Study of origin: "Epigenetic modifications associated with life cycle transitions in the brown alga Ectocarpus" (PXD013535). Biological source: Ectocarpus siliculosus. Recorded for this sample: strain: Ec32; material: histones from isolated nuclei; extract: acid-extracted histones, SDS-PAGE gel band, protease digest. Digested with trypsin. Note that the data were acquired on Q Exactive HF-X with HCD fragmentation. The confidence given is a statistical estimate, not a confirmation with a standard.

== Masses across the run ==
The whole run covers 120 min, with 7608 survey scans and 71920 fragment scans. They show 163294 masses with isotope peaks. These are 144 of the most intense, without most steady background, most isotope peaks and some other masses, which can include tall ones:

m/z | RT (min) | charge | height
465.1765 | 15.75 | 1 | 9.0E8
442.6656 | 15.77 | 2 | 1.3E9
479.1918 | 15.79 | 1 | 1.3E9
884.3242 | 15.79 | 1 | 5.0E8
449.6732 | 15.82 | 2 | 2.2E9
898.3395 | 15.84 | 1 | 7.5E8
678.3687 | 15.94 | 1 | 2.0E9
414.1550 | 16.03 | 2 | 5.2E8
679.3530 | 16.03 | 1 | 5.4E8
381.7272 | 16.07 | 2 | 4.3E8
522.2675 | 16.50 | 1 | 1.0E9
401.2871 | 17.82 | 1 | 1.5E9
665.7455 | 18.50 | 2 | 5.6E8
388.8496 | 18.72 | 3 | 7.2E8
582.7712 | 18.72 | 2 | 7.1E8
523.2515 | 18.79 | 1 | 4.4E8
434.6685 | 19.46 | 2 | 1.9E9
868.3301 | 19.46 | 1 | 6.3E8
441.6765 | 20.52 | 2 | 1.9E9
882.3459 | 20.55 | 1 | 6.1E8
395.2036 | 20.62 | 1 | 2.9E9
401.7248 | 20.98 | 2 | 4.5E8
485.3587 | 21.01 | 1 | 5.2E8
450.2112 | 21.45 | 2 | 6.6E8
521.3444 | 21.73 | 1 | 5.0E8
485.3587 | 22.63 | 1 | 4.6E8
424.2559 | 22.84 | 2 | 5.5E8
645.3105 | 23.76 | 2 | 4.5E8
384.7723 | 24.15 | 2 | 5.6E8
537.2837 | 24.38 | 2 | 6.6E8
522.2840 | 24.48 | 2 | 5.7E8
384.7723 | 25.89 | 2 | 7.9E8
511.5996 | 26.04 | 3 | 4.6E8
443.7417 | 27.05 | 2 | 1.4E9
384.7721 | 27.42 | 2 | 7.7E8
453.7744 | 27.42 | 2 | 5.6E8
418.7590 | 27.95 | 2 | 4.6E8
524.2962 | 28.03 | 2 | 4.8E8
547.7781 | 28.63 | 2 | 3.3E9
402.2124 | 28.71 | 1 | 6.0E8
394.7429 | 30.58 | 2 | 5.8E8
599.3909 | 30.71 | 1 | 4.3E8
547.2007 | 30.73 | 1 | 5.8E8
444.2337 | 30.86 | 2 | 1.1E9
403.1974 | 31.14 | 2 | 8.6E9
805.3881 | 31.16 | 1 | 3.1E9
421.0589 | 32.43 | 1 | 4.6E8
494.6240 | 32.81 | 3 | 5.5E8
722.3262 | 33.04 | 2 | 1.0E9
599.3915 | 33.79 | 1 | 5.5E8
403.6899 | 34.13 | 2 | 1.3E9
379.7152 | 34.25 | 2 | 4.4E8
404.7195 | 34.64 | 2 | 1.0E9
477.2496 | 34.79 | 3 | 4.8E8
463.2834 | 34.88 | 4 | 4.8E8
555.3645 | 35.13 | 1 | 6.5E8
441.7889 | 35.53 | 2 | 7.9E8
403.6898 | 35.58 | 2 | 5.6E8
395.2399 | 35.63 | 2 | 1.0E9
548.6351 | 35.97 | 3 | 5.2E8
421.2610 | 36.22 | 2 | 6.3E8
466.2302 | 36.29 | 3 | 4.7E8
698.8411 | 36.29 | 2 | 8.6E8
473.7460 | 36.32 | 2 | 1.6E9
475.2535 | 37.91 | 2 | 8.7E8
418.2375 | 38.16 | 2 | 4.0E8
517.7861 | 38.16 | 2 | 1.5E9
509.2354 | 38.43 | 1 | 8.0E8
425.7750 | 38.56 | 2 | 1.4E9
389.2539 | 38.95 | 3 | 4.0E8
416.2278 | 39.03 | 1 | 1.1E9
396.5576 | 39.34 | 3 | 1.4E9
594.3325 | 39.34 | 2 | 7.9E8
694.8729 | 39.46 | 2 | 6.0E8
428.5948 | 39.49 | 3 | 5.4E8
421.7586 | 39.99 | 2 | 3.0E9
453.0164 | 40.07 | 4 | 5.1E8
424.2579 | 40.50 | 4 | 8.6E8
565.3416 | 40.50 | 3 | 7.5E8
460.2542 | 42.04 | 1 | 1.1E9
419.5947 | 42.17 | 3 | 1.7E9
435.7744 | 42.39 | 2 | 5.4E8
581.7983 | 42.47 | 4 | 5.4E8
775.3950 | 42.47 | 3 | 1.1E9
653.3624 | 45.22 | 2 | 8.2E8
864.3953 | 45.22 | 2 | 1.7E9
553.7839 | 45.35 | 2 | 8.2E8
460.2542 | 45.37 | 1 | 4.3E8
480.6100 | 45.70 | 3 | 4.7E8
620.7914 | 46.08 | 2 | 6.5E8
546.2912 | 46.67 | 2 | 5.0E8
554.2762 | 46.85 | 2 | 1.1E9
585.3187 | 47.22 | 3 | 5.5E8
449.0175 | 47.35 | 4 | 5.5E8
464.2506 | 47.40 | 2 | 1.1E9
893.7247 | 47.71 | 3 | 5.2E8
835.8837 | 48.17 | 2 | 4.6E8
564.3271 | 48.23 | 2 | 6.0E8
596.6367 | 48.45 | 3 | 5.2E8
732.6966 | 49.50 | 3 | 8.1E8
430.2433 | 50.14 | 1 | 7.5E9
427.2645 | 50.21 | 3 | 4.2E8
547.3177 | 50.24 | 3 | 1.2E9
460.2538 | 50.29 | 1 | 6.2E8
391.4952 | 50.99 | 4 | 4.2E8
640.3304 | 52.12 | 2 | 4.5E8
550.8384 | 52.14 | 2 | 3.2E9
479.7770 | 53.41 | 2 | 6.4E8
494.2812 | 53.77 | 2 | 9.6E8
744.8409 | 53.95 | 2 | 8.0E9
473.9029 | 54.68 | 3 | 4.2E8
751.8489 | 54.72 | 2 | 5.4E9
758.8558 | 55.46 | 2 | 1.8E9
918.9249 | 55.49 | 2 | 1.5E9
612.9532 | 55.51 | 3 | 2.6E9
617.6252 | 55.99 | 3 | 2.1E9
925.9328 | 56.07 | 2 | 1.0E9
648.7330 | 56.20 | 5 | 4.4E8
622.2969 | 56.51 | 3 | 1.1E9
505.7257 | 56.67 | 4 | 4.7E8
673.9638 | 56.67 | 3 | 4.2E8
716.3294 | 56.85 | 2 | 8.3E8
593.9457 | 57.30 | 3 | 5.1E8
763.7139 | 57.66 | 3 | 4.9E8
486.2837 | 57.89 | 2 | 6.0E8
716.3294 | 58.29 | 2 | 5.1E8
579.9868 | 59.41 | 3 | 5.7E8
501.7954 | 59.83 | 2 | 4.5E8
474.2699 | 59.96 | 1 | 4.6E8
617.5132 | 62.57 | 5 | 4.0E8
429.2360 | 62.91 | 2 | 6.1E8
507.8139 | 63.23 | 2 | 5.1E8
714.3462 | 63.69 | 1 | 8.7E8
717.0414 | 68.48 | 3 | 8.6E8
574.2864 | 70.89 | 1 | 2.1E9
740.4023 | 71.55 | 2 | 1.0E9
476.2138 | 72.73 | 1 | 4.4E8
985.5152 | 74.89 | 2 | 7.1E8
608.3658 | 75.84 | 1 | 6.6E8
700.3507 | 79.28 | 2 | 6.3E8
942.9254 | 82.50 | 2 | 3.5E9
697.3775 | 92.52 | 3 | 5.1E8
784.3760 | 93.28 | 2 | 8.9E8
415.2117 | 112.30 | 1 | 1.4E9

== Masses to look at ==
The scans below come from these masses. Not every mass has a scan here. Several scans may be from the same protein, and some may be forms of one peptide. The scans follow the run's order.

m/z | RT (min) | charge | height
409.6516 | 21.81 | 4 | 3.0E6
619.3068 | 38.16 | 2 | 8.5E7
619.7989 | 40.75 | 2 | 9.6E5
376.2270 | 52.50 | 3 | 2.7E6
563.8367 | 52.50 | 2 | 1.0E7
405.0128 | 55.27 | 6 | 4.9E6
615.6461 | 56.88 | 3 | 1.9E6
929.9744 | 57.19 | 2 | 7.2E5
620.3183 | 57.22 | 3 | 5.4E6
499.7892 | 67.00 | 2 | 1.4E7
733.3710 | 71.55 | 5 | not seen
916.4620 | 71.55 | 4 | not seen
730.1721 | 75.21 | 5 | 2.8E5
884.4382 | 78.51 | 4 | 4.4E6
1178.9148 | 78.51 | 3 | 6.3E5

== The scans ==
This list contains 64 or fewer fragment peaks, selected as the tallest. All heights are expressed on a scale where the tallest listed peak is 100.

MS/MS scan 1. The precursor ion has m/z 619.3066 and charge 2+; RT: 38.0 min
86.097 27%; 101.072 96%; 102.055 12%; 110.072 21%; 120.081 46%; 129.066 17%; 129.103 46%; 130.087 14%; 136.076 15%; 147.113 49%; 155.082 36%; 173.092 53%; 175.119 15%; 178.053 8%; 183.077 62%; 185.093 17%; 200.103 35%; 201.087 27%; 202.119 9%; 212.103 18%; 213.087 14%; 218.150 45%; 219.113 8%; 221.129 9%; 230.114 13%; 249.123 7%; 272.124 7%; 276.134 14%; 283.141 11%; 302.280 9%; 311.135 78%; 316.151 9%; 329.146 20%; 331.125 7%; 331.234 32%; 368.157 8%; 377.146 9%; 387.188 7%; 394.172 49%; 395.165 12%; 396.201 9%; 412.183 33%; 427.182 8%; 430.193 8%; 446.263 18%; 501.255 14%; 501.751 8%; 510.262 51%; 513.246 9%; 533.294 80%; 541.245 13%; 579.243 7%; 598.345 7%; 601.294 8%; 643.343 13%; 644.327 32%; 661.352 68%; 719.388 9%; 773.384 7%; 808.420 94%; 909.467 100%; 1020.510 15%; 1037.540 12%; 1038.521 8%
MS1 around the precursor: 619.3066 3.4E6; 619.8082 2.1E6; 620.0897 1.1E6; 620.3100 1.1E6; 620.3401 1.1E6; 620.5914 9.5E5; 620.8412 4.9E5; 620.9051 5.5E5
Putative IDs:
1. EAQTFQSDLAK | 0.99
Protein: thioredoxin-dependent peroxiredoxin (Esi_0254_0022, D8LJF6)
Explained peaks: 86.097: immonium L/I, 101.072: immonium Q, 102.055: a1, 120.081: immonium F, 129.103: y1-18, 130.087: y1-17, 147.113: y1, 173.092: a2, 183.077: b2-18, 200.103: internal AQ, 201.087: b2, 202.119: internal QT-28, 212.103: internal QT-18, 218.150: y2, 221.129: internal TF-28, 230.114: internal QT, 249.123: internal TF, 276.134: internal FQ, 311.135: b3-18, 316.151: internal SDL, 329.146: b3, 331.125: internal QSD, 331.234: y3, 387.188: internal SDLA, 396.201: y7-17(2+), 412.183: b4-18, 430.193: b4, 446.263: y4, 510.262: y9-18(2+), 533.294: y5, 643.343: y6-18, 644.327: y6-17, 661.352: y6, 808.420: y7, 909.467: y8, 1020.510: y9-17

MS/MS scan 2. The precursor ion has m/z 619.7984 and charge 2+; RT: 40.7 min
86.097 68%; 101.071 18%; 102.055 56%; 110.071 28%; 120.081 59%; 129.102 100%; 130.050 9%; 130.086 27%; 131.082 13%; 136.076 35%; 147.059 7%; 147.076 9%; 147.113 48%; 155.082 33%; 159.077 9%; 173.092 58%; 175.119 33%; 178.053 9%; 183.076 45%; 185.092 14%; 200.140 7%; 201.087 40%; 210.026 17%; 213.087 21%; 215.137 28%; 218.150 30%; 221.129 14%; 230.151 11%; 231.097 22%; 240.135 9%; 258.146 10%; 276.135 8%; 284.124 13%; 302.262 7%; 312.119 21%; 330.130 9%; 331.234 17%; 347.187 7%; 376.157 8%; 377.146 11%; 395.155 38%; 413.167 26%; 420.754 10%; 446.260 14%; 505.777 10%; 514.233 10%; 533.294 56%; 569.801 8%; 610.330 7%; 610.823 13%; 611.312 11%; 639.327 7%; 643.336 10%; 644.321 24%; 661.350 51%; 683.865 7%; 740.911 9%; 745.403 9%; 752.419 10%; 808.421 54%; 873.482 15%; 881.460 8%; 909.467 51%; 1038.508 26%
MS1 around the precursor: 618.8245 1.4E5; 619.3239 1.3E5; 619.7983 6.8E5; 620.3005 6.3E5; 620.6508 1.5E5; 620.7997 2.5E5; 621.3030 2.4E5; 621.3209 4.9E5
Relative to scan 1, this peptide measures about 0.98 Da heavier. Recurring here: scan 1's y1, y2, y3, y4, y5, y6, y7 and y8. Moved by the same mass: scan 1's b3 to 330.130.
Putative IDs:
1. EAQ(deam)TFQSDLAK | 0.99
Protein: thioredoxin-dependent peroxiredoxin (Esi_0254_0022, D8LJF6)
Explained peaks: 86.097: immonium L/I, 101.071: immonium Q, 102.055: a1, 120.081: immonium F, 129.102: y1-18, 130.086: y1-17, 147.113: y1, 173.092: a2, 183.076: b2-18, 200.140: y2-18, 201.087: b2, 213.087: internal Q(deam)T-18, 218.150: y2, 231.097: internal Q(deam)T, 258.146: y5-18(2+), 276.135: internal FQ, 312.119: b3-18, 330.130: b3, 331.234: y3, 413.167: b4-18, 446.260: y4, 533.294: y5, 643.336: y6-18, 644.321: y6-17, 661.350: y6, 808.421: y7, 909.467: y8, 1038.508: y9

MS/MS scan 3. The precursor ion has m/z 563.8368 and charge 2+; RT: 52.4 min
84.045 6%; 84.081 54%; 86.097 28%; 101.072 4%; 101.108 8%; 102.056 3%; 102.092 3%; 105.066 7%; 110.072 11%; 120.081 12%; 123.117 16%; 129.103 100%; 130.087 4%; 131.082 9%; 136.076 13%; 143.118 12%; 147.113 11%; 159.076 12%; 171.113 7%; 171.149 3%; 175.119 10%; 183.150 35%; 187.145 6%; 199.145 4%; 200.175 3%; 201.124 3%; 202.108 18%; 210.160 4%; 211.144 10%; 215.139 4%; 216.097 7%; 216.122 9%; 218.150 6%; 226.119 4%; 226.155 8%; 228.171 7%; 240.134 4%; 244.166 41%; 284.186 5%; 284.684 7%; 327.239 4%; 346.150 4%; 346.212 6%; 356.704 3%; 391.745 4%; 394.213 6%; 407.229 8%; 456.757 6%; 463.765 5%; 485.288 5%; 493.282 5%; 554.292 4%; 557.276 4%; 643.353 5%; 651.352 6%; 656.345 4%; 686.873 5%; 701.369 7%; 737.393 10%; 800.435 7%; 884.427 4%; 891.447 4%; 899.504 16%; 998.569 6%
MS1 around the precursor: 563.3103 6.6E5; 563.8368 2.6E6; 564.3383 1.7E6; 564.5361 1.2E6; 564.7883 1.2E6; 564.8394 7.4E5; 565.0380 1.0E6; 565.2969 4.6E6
Putative IDs:
1. KVVVFFYPK | 0.99
Protein: thioredoxin-dependent peroxiredoxin (Esi_0254_0022, D8LJF6)
Explained peaks: 84.081: immonium K-17, 101.108: a1, 120.081: immonium F, 129.103: y1-18, 130.087: y1-17, 136.076: immonium Y, 147.113: y1, 200.175: a2, 210.160: b2-18, 211.144: b2-17, 226.155: y2-18, 228.171: b2, 244.166: y2, 327.239: b3, 346.212: internal VVF, 394.213: internal VFF, 407.229: y3, 493.282: internal VVFF, 557.276: internal VFFY, 701.369: y5, 800.435: y6, 899.504: y7, 998.569: y8

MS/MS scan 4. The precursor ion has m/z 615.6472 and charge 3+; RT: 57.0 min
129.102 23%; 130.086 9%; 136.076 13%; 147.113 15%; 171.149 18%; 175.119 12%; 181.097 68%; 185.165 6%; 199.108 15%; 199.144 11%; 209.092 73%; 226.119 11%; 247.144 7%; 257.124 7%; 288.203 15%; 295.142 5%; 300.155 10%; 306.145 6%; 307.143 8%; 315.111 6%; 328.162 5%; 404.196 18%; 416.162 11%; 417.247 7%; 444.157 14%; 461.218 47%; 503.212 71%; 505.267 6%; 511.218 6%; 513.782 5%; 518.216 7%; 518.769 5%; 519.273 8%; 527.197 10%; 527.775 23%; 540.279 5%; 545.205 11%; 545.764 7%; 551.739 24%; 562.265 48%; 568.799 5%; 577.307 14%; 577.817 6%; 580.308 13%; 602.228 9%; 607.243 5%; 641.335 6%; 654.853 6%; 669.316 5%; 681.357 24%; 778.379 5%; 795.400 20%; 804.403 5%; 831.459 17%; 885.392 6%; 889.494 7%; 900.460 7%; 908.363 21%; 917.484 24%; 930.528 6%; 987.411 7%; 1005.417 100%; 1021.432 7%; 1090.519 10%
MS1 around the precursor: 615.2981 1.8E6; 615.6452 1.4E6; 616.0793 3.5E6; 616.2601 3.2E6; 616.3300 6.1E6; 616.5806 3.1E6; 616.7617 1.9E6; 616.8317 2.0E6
Putative IDs:
1. VVVFFYPKDSTPGC(cam)TK | 0.90
Protein: thioredoxin-dependent peroxiredoxin (Esi_0254_0022, D8LJF6)
Explained peaks: 129.102: y1-18, 130.086: y1-17, 136.076: immonium Y, 147.113: y1, 171.149: a2, 199.144: b2, 545.764: y10(2+), 562.265: y5, 1090.519: y10

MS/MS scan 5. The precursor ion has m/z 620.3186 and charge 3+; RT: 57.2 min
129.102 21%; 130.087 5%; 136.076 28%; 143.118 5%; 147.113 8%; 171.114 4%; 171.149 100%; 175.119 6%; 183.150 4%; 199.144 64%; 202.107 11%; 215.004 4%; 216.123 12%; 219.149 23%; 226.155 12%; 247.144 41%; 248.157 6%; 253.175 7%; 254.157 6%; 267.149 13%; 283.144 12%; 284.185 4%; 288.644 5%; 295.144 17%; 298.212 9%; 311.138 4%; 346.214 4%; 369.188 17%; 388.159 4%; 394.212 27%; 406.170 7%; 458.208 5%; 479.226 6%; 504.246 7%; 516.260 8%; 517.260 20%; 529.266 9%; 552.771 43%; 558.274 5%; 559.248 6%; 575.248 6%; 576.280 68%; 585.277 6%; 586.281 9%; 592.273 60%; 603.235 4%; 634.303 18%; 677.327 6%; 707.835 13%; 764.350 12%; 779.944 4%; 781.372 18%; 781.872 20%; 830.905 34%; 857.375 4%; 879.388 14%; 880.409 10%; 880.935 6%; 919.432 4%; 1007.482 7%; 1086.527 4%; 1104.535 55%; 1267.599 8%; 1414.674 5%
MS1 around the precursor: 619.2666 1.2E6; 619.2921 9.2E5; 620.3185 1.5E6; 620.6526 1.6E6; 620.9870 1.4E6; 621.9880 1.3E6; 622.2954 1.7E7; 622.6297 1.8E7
Compared with scan 4, the neutral mass is about 14.01 Da heavier. The peaks in common include that scan's b2. Moved by the same mass, divided by the ion's charge: scan 4's y5 to 576.280, y10 to 1104.535, y10(2+) to 552.771.
Putative IDs:
1. VVVFFYPKDSTPGC(cam)TK(me) | 0.99
Protein: thioredoxin-dependent peroxiredoxin (Esi_0254_0022, D8LJF6)
Explained peaks: 136.076: immonium Y, 143.118: y1-18, 171.149: a2, 199.144: b2, 219.149: internal VF-28, 226.155: internal PK, 247.144: internal VF, 267.149: internal FF-28, 283.144: internal FY-28, 288.644: y5(2+), 295.144: internal FF, 298.212: b3, 311.138: internal FY, 346.214: internal VVF, 394.212: internal VFF, 458.208: internal FFY, 479.226: y4, 504.246: y9(2+), 552.771: y10(2+), 558.274: y5-18, 576.280: y5, 634.303: y11(2+), 677.327: y6, 707.835: y12(2+), 781.372: y13(2+), 781.872: y13(2+) M+1, 830.905: y14(2+), 879.388: y8, 1007.482: y9, 1086.527: y10-18, 1104.535: y10, 1267.599: y11, 1414.674: y12

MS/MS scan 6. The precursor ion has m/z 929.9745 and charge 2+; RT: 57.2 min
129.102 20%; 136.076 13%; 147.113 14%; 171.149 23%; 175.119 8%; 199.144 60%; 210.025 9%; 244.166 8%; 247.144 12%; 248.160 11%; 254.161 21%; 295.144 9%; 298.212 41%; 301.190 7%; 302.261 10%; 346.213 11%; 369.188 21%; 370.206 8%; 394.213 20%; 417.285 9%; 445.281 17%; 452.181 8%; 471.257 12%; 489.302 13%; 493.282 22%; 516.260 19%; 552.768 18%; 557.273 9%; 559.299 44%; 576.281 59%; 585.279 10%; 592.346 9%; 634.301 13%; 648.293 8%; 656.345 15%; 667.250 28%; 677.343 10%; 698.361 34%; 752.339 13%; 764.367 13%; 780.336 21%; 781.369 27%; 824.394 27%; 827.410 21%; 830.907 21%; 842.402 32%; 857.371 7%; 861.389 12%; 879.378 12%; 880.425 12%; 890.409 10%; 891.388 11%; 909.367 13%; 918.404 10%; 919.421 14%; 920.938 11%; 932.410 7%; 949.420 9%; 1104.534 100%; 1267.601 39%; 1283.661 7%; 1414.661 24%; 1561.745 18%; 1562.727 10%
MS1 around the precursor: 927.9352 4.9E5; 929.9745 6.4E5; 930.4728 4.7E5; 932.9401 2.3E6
The same neutral mass as scan 5, at another charge and at about the same time. The peaks in common include that scan's y8, y10, y10(2+), y11, y11(2+), y12, y13(2+) and y14(2+).
Putative IDs:
1. VVVFFYPKDSTPGC(cam)TK(me) | 0.98
Protein: thioredoxin-dependent peroxiredoxin (Esi_0254_0022, D8LJF6)
Explained peaks: 136.076: immonium Y, 171.149: a2, 199.144: b2, 244.166: y2-18, 247.144: internal VF, 295.144: internal FF, 298.212: b3, 346.213: internal VVF, 394.213: internal VFF, 417.285: a4, 445.281: b4, 493.282: internal VVFF, 552.768: y10(2+), 557.273: internal VFFY, 576.281: y5, 592.346: b5, 634.301: y11(2+), 764.367: y7, 781.369: y13(2+), 830.907: y14(2+), 861.389: y8-18, 879.378: y8, 880.425: y15(2+), 1104.534: y10, 1267.601: y11, 1283.661: b11, 1414.661: y12, 1561.745: y13

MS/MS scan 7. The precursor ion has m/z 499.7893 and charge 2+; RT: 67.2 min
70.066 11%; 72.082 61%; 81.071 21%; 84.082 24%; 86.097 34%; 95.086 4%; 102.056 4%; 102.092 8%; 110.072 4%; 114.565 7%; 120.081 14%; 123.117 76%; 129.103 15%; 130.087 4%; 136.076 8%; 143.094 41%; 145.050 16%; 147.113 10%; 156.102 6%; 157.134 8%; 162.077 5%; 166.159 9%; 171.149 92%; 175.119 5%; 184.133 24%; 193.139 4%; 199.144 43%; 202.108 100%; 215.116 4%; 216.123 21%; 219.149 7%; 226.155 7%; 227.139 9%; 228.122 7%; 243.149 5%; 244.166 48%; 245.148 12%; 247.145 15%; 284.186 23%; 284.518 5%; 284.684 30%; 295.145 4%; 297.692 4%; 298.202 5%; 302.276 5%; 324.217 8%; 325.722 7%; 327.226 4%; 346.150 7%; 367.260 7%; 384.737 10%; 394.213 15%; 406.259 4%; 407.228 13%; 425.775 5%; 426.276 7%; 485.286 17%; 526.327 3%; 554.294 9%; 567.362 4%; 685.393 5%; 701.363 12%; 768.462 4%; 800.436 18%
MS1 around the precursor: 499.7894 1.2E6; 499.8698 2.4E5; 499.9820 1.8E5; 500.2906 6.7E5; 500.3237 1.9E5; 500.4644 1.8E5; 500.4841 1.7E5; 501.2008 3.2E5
Against scan 3, the neutral mass is about 128.10 Da lighter. The peaks in common include that scan's y1, y2, y3, y5 and y6. Moved by the same mass: scan 3's b3 to 199.144 (b2 here).
Putative IDs:
1. VVVFFYPK | 0.99
Protein: thioredoxin-dependent peroxiredoxin (Esi_0254_0022, D8LJF6)
Explained peaks: 70.066: immonium P, 72.082: immonium V, 84.082: immonium K-17, 120.081: immonium F, 129.103: y1-18, 130.087: y1-17, 136.076: immonium Y, 147.113: y1, 171.149: a2, 199.144: b2, 226.155: y2-18, 227.139: y2-17, 244.166: y2, 394.213: internal VFF, 407.228: y3, 554.294: y4, 701.363: y5, 800.436: y6

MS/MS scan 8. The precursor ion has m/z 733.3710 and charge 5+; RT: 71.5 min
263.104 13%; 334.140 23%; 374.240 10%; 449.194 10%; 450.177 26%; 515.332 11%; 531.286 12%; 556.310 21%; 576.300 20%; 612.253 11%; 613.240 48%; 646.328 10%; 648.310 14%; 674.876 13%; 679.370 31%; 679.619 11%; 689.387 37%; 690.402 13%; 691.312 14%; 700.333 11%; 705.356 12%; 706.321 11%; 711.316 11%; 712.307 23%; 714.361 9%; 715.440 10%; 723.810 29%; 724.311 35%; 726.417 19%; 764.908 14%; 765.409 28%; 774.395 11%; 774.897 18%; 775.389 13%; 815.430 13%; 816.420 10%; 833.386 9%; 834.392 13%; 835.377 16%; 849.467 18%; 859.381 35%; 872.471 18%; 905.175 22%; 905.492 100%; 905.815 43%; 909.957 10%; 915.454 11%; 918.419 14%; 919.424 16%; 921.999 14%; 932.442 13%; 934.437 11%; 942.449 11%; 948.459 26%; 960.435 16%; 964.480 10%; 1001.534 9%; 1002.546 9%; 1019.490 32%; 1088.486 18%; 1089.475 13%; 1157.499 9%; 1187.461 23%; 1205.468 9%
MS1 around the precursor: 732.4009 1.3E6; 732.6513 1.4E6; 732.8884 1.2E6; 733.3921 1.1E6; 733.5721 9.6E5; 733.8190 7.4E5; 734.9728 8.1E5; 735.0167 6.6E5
Putative IDs:
1. KAGAEVIGISSDADHTEFVKENNLSM(ox)TLLSDIGGK | 0.60
2. something else | 0.40
Protein: thioredoxin-dependent peroxiredoxin (Esi_0254_0022, D8LJF6), if the peptide is right
Explained peaks: 374.240: y4, 556.310: b6, 576.300: y6, 689.387: y7, 726.417: b8, 964.480: b19(2+)

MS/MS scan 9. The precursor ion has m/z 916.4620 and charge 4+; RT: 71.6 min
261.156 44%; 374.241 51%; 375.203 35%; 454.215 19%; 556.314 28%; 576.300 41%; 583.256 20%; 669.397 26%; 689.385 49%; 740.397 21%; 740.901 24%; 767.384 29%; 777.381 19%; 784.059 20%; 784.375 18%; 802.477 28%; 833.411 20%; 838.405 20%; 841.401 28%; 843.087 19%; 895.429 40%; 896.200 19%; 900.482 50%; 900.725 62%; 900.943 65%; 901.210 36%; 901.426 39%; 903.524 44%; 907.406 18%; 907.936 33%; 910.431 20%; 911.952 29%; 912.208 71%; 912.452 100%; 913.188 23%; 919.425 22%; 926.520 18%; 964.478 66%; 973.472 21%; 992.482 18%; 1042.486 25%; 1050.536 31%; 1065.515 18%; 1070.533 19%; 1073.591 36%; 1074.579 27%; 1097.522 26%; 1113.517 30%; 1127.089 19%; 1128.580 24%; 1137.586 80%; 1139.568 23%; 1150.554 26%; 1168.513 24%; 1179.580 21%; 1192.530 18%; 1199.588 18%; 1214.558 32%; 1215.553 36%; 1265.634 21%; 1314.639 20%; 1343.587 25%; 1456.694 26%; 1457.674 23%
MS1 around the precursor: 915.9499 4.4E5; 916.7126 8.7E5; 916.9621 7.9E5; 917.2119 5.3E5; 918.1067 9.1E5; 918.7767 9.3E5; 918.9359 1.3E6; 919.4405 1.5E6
Putative IDs:
1. KAGAEVIGISSDADHTEFVKENNLSM(ox)TLLSDIGGK | 0.90
Protein: thioredoxin-dependent peroxiredoxin (Esi_0254_0022, D8LJF6)
Explained peaks: 261.156: y3, 374.241: y4, 556.314: b6, 576.300: y6, 669.397: b7, 689.385: y7, 802.477: y8, 841.401: b17(2+), 903.524: y9, 911.952: precursor-18(4+), 912.208: precursor-17(4+), 912.452: precursor-17(4+) M+1, 926.520: b10, 964.478: b19(2+), 1050.536: y10, 1073.591: y11-64, 1128.580: b12, 1137.586: y11, 1314.639: b14

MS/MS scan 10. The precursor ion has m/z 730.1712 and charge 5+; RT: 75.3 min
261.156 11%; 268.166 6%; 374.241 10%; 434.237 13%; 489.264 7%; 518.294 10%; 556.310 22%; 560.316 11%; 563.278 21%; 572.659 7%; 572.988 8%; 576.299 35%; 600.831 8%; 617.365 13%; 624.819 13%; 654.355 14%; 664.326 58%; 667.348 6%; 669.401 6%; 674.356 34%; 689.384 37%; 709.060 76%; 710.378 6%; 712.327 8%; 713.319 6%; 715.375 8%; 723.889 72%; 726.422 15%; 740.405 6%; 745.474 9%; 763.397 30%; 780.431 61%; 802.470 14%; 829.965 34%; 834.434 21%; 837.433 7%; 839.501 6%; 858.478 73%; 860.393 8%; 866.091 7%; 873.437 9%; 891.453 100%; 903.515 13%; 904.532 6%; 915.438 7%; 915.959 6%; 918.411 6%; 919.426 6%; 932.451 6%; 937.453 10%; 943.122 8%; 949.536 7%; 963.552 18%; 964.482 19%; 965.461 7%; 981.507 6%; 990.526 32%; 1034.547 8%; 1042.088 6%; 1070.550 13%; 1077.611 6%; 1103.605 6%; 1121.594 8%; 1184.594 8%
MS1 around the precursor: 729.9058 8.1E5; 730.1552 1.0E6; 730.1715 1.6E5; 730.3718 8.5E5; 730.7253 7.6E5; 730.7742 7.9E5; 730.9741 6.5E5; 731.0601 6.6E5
Relative to scan 9, this peptide measures about 16.00 Da lighter. Recurring here: that scan's b7, b19(2+), y3, y4, y6, y7, y8 and y9. Moved by the same mass: that scan's y10 to 1034.547, y11 to 1121.594.
Putative IDs:
1. KAGAEVIGISSDADHTEFVKENNLSMTLLSDIGGK | 0.90
Protein: thioredoxin-dependent peroxiredoxin (Esi_0254_0022, D8LJF6)
Explained peaks: 261.156: y3, 374.241: y4, 489.264: y5, 556.310: b6, 576.299: y6, 669.401: b7, 689.384: y7, 726.422: b8, 802.470: y8, 839.501: b9, 903.515: y9, 915.438: b26(3+), 964.482: b19(2+), 1034.547: y10, 1121.594: y11
Likely co-fragmented peptide: LDLAGRDLTDNLM(ox)KVLTER/3 at m/z 730.39, with 518.294: y4, 617.365: y5, 1070.550: b10, 1184.594: b11

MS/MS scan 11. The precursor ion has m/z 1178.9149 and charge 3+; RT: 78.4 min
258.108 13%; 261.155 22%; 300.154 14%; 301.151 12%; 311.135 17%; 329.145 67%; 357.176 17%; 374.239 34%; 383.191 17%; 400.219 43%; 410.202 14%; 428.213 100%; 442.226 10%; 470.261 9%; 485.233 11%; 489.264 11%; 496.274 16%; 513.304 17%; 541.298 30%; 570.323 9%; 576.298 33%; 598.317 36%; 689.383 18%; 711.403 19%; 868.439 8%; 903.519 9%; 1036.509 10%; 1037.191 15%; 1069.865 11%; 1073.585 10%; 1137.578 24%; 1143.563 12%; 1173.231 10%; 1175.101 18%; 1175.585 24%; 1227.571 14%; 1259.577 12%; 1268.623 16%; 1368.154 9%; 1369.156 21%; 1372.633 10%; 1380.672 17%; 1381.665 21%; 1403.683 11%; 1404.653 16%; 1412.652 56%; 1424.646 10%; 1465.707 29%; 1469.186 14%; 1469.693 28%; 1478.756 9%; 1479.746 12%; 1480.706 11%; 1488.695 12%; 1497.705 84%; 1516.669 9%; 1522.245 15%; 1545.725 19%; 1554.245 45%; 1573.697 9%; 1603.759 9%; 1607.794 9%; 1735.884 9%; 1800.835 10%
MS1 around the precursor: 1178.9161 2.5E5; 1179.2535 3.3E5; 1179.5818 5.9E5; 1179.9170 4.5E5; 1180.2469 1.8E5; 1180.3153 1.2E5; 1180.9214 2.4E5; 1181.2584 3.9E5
Relative to scan 9, the neutral mass is about 128.10 Da lighter. Shared peaks include scan 9's y3, y4, y6, y7, y9 and y11. Shifted by that mass: that scan's b6 to 428.213 (b5 here), b7 to 541.298 (b6 here).
Putative IDs:
1. AGAEVIGISSDADHTEFVKENNLSM(ox)TLLSDIGGK | 0.98
Protein: thioredoxin-dependent peroxiredoxin (Esi_0254_0022, D8LJF6)
Explained peaks: 258.108: internal GAE, 261.155: y3, 300.154: internal AEV, 301.151: a4, 311.135: b4-18, 329.145: b4, 357.176: internal GAEV, 374.239: y4, 400.219: a5, 410.202: b5-18, 428.213: b5, 489.264: y5, 513.304: a6, 541.298: b6, 570.323: a7, 576.298: y6, 598.317: b7, 689.383: y7, 711.403: b8, 868.439: y16(2+), 903.519: y9, 1073.585: y11-64, 1137.578: y11, 1173.231: precursor-17(3+), 1175.101: y21(2+), 1369.156: y25(2+), 1380.672: y26-64(2+), 1403.683: y26-18(2+), 1412.652: y26(2+), 1424.646: b15, 1469.186: y27(2+), 1469.693: y27(2+) M+1, 1478.756: y14, 1488.695: y28-18(2+), 1497.705: y28(2+), 1545.725: y29-17(2+), 1554.245: y29(2+), 1607.794: y15, 1735.884: y16

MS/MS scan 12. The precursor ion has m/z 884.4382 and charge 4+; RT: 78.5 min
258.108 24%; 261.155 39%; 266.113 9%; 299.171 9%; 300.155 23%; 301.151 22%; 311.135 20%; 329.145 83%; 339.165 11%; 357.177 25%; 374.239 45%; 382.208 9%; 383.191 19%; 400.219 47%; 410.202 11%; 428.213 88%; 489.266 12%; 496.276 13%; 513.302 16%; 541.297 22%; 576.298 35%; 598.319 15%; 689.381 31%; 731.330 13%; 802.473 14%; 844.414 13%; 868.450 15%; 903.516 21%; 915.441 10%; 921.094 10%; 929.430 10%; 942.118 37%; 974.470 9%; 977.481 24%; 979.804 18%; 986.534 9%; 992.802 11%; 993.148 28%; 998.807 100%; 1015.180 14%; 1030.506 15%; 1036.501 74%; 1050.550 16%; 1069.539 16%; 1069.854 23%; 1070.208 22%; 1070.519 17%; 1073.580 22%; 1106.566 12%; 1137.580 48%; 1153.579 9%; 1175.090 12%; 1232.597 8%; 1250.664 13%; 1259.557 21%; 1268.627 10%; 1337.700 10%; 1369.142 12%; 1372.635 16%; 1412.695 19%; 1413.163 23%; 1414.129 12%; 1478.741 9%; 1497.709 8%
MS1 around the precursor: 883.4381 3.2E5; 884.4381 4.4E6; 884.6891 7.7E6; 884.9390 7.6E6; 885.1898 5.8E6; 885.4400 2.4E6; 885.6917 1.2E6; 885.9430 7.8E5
The same neutral mass as scan 11, in a different charge state and at about the same time. Recurring here: that scan's y7, y9, y11, y14, y16(2+), y21(2+), y25(2+) and y28(2+).
Putative IDs:
1. AGAEVIGISSDADHTEFVKENNLSM(ox)TLLSDIGGK | 0.99
Protein: thioredoxin-dependent peroxiredoxin (Esi_0254_0022, D8LJF6)
Explained peaks: 258.108: internal GAE, 261.155: y3, 300.155: internal AEV, 301.151: a4, 311.135: b4-18, 329.145: b4, 357.177: internal GAEV, 374.239: y4, 400.219: a5, 410.202: b5-18, 428.213: b5, 489.266: y5, 513.302: a6, 541.297: b6, 576.298: y6, 598.319: b7, 689.381: y7, 802.473: y8, 868.450: y16(2+), 903.516: y9, 942.118: y26(3+), 979.804: y27(3+), 998.807: y28(3+), 1036.501: y29(3+), 1050.550: y10, 1069.539: y30(3+), 1073.580: y11-64, 1106.566: y20(2+), 1137.580: y11, 1175.090: y21(2+), 1232.597: y22(2+), 1250.664: y12, 1369.142: y25(2+), 1478.741: y14, 1497.709: y28(2+)

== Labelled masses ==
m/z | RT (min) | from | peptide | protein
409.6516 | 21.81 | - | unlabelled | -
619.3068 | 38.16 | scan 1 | EAQTFQSDLAK | thioredoxin-dependent peroxiredoxin (D8LJF6)
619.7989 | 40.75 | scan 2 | EAQ(deam)TFQSDLAK | thioredoxin-dependent peroxiredoxin (D8LJF6)
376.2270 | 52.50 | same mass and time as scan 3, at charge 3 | KVVVFFYPK | thioredoxin-dependent peroxiredoxin (D8LJF6)
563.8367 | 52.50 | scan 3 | KVVVFFYPK | thioredoxin-dependent peroxiredoxin (D8LJF6)
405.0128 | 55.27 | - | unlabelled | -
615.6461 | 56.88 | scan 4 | VVVFFYPKDSTPGC(cam)TK | thioredoxin-dependent peroxiredoxin (D8LJF6)
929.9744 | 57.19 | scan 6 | VVVFFYPKDSTPGC(cam)TK(me) | thioredoxin-dependent peroxiredoxin (D8LJF6)
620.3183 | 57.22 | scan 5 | VVVFFYPKDSTPGC(cam)TK(me) | thioredoxin-dependent peroxiredoxin (D8LJF6)
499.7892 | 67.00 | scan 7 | VVVFFYPK | thioredoxin-dependent peroxiredoxin (D8LJF6)
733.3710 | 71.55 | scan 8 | KAGAEVIGISSDADHTEFVKENNLSM(ox)TLLSDIGGK (uncertain) | thioredoxin-dependent peroxiredoxin (D8LJF6), if the peptide is right
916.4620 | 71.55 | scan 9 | KAGAEVIGISSDADHTEFVKENNLSM(ox)TLLSDIGGK | thioredoxin-dependent peroxiredoxin (D8LJF6)
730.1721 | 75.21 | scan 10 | KAGAEVIGISSDADHTEFVKENNLSMTLLSDIGGK | thioredoxin-dependent peroxiredoxin (D8LJF6)
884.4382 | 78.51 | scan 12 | AGAEVIGISSDADHTEFVKENNLSM(ox)TLLSDIGGK | thioredoxin-dependent peroxiredoxin (D8LJF6)
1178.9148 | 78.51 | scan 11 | AGAEVIGISSDADHTEFVKENNLSM(ox)TLLSDIGGK | thioredoxin-dependent peroxiredoxin (D8LJF6)

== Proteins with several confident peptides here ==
- Scans 1, 2, 3, 4, 5, 6, 7, 9, 10, 11 and 12: 6 peptides of thioredoxin-dependent peroxiredoxin (Esi_0254_0022, D8LJF6). These scans cover residues 31-58 and 61-95 of its 147 residues. Scan 8 may belong here too.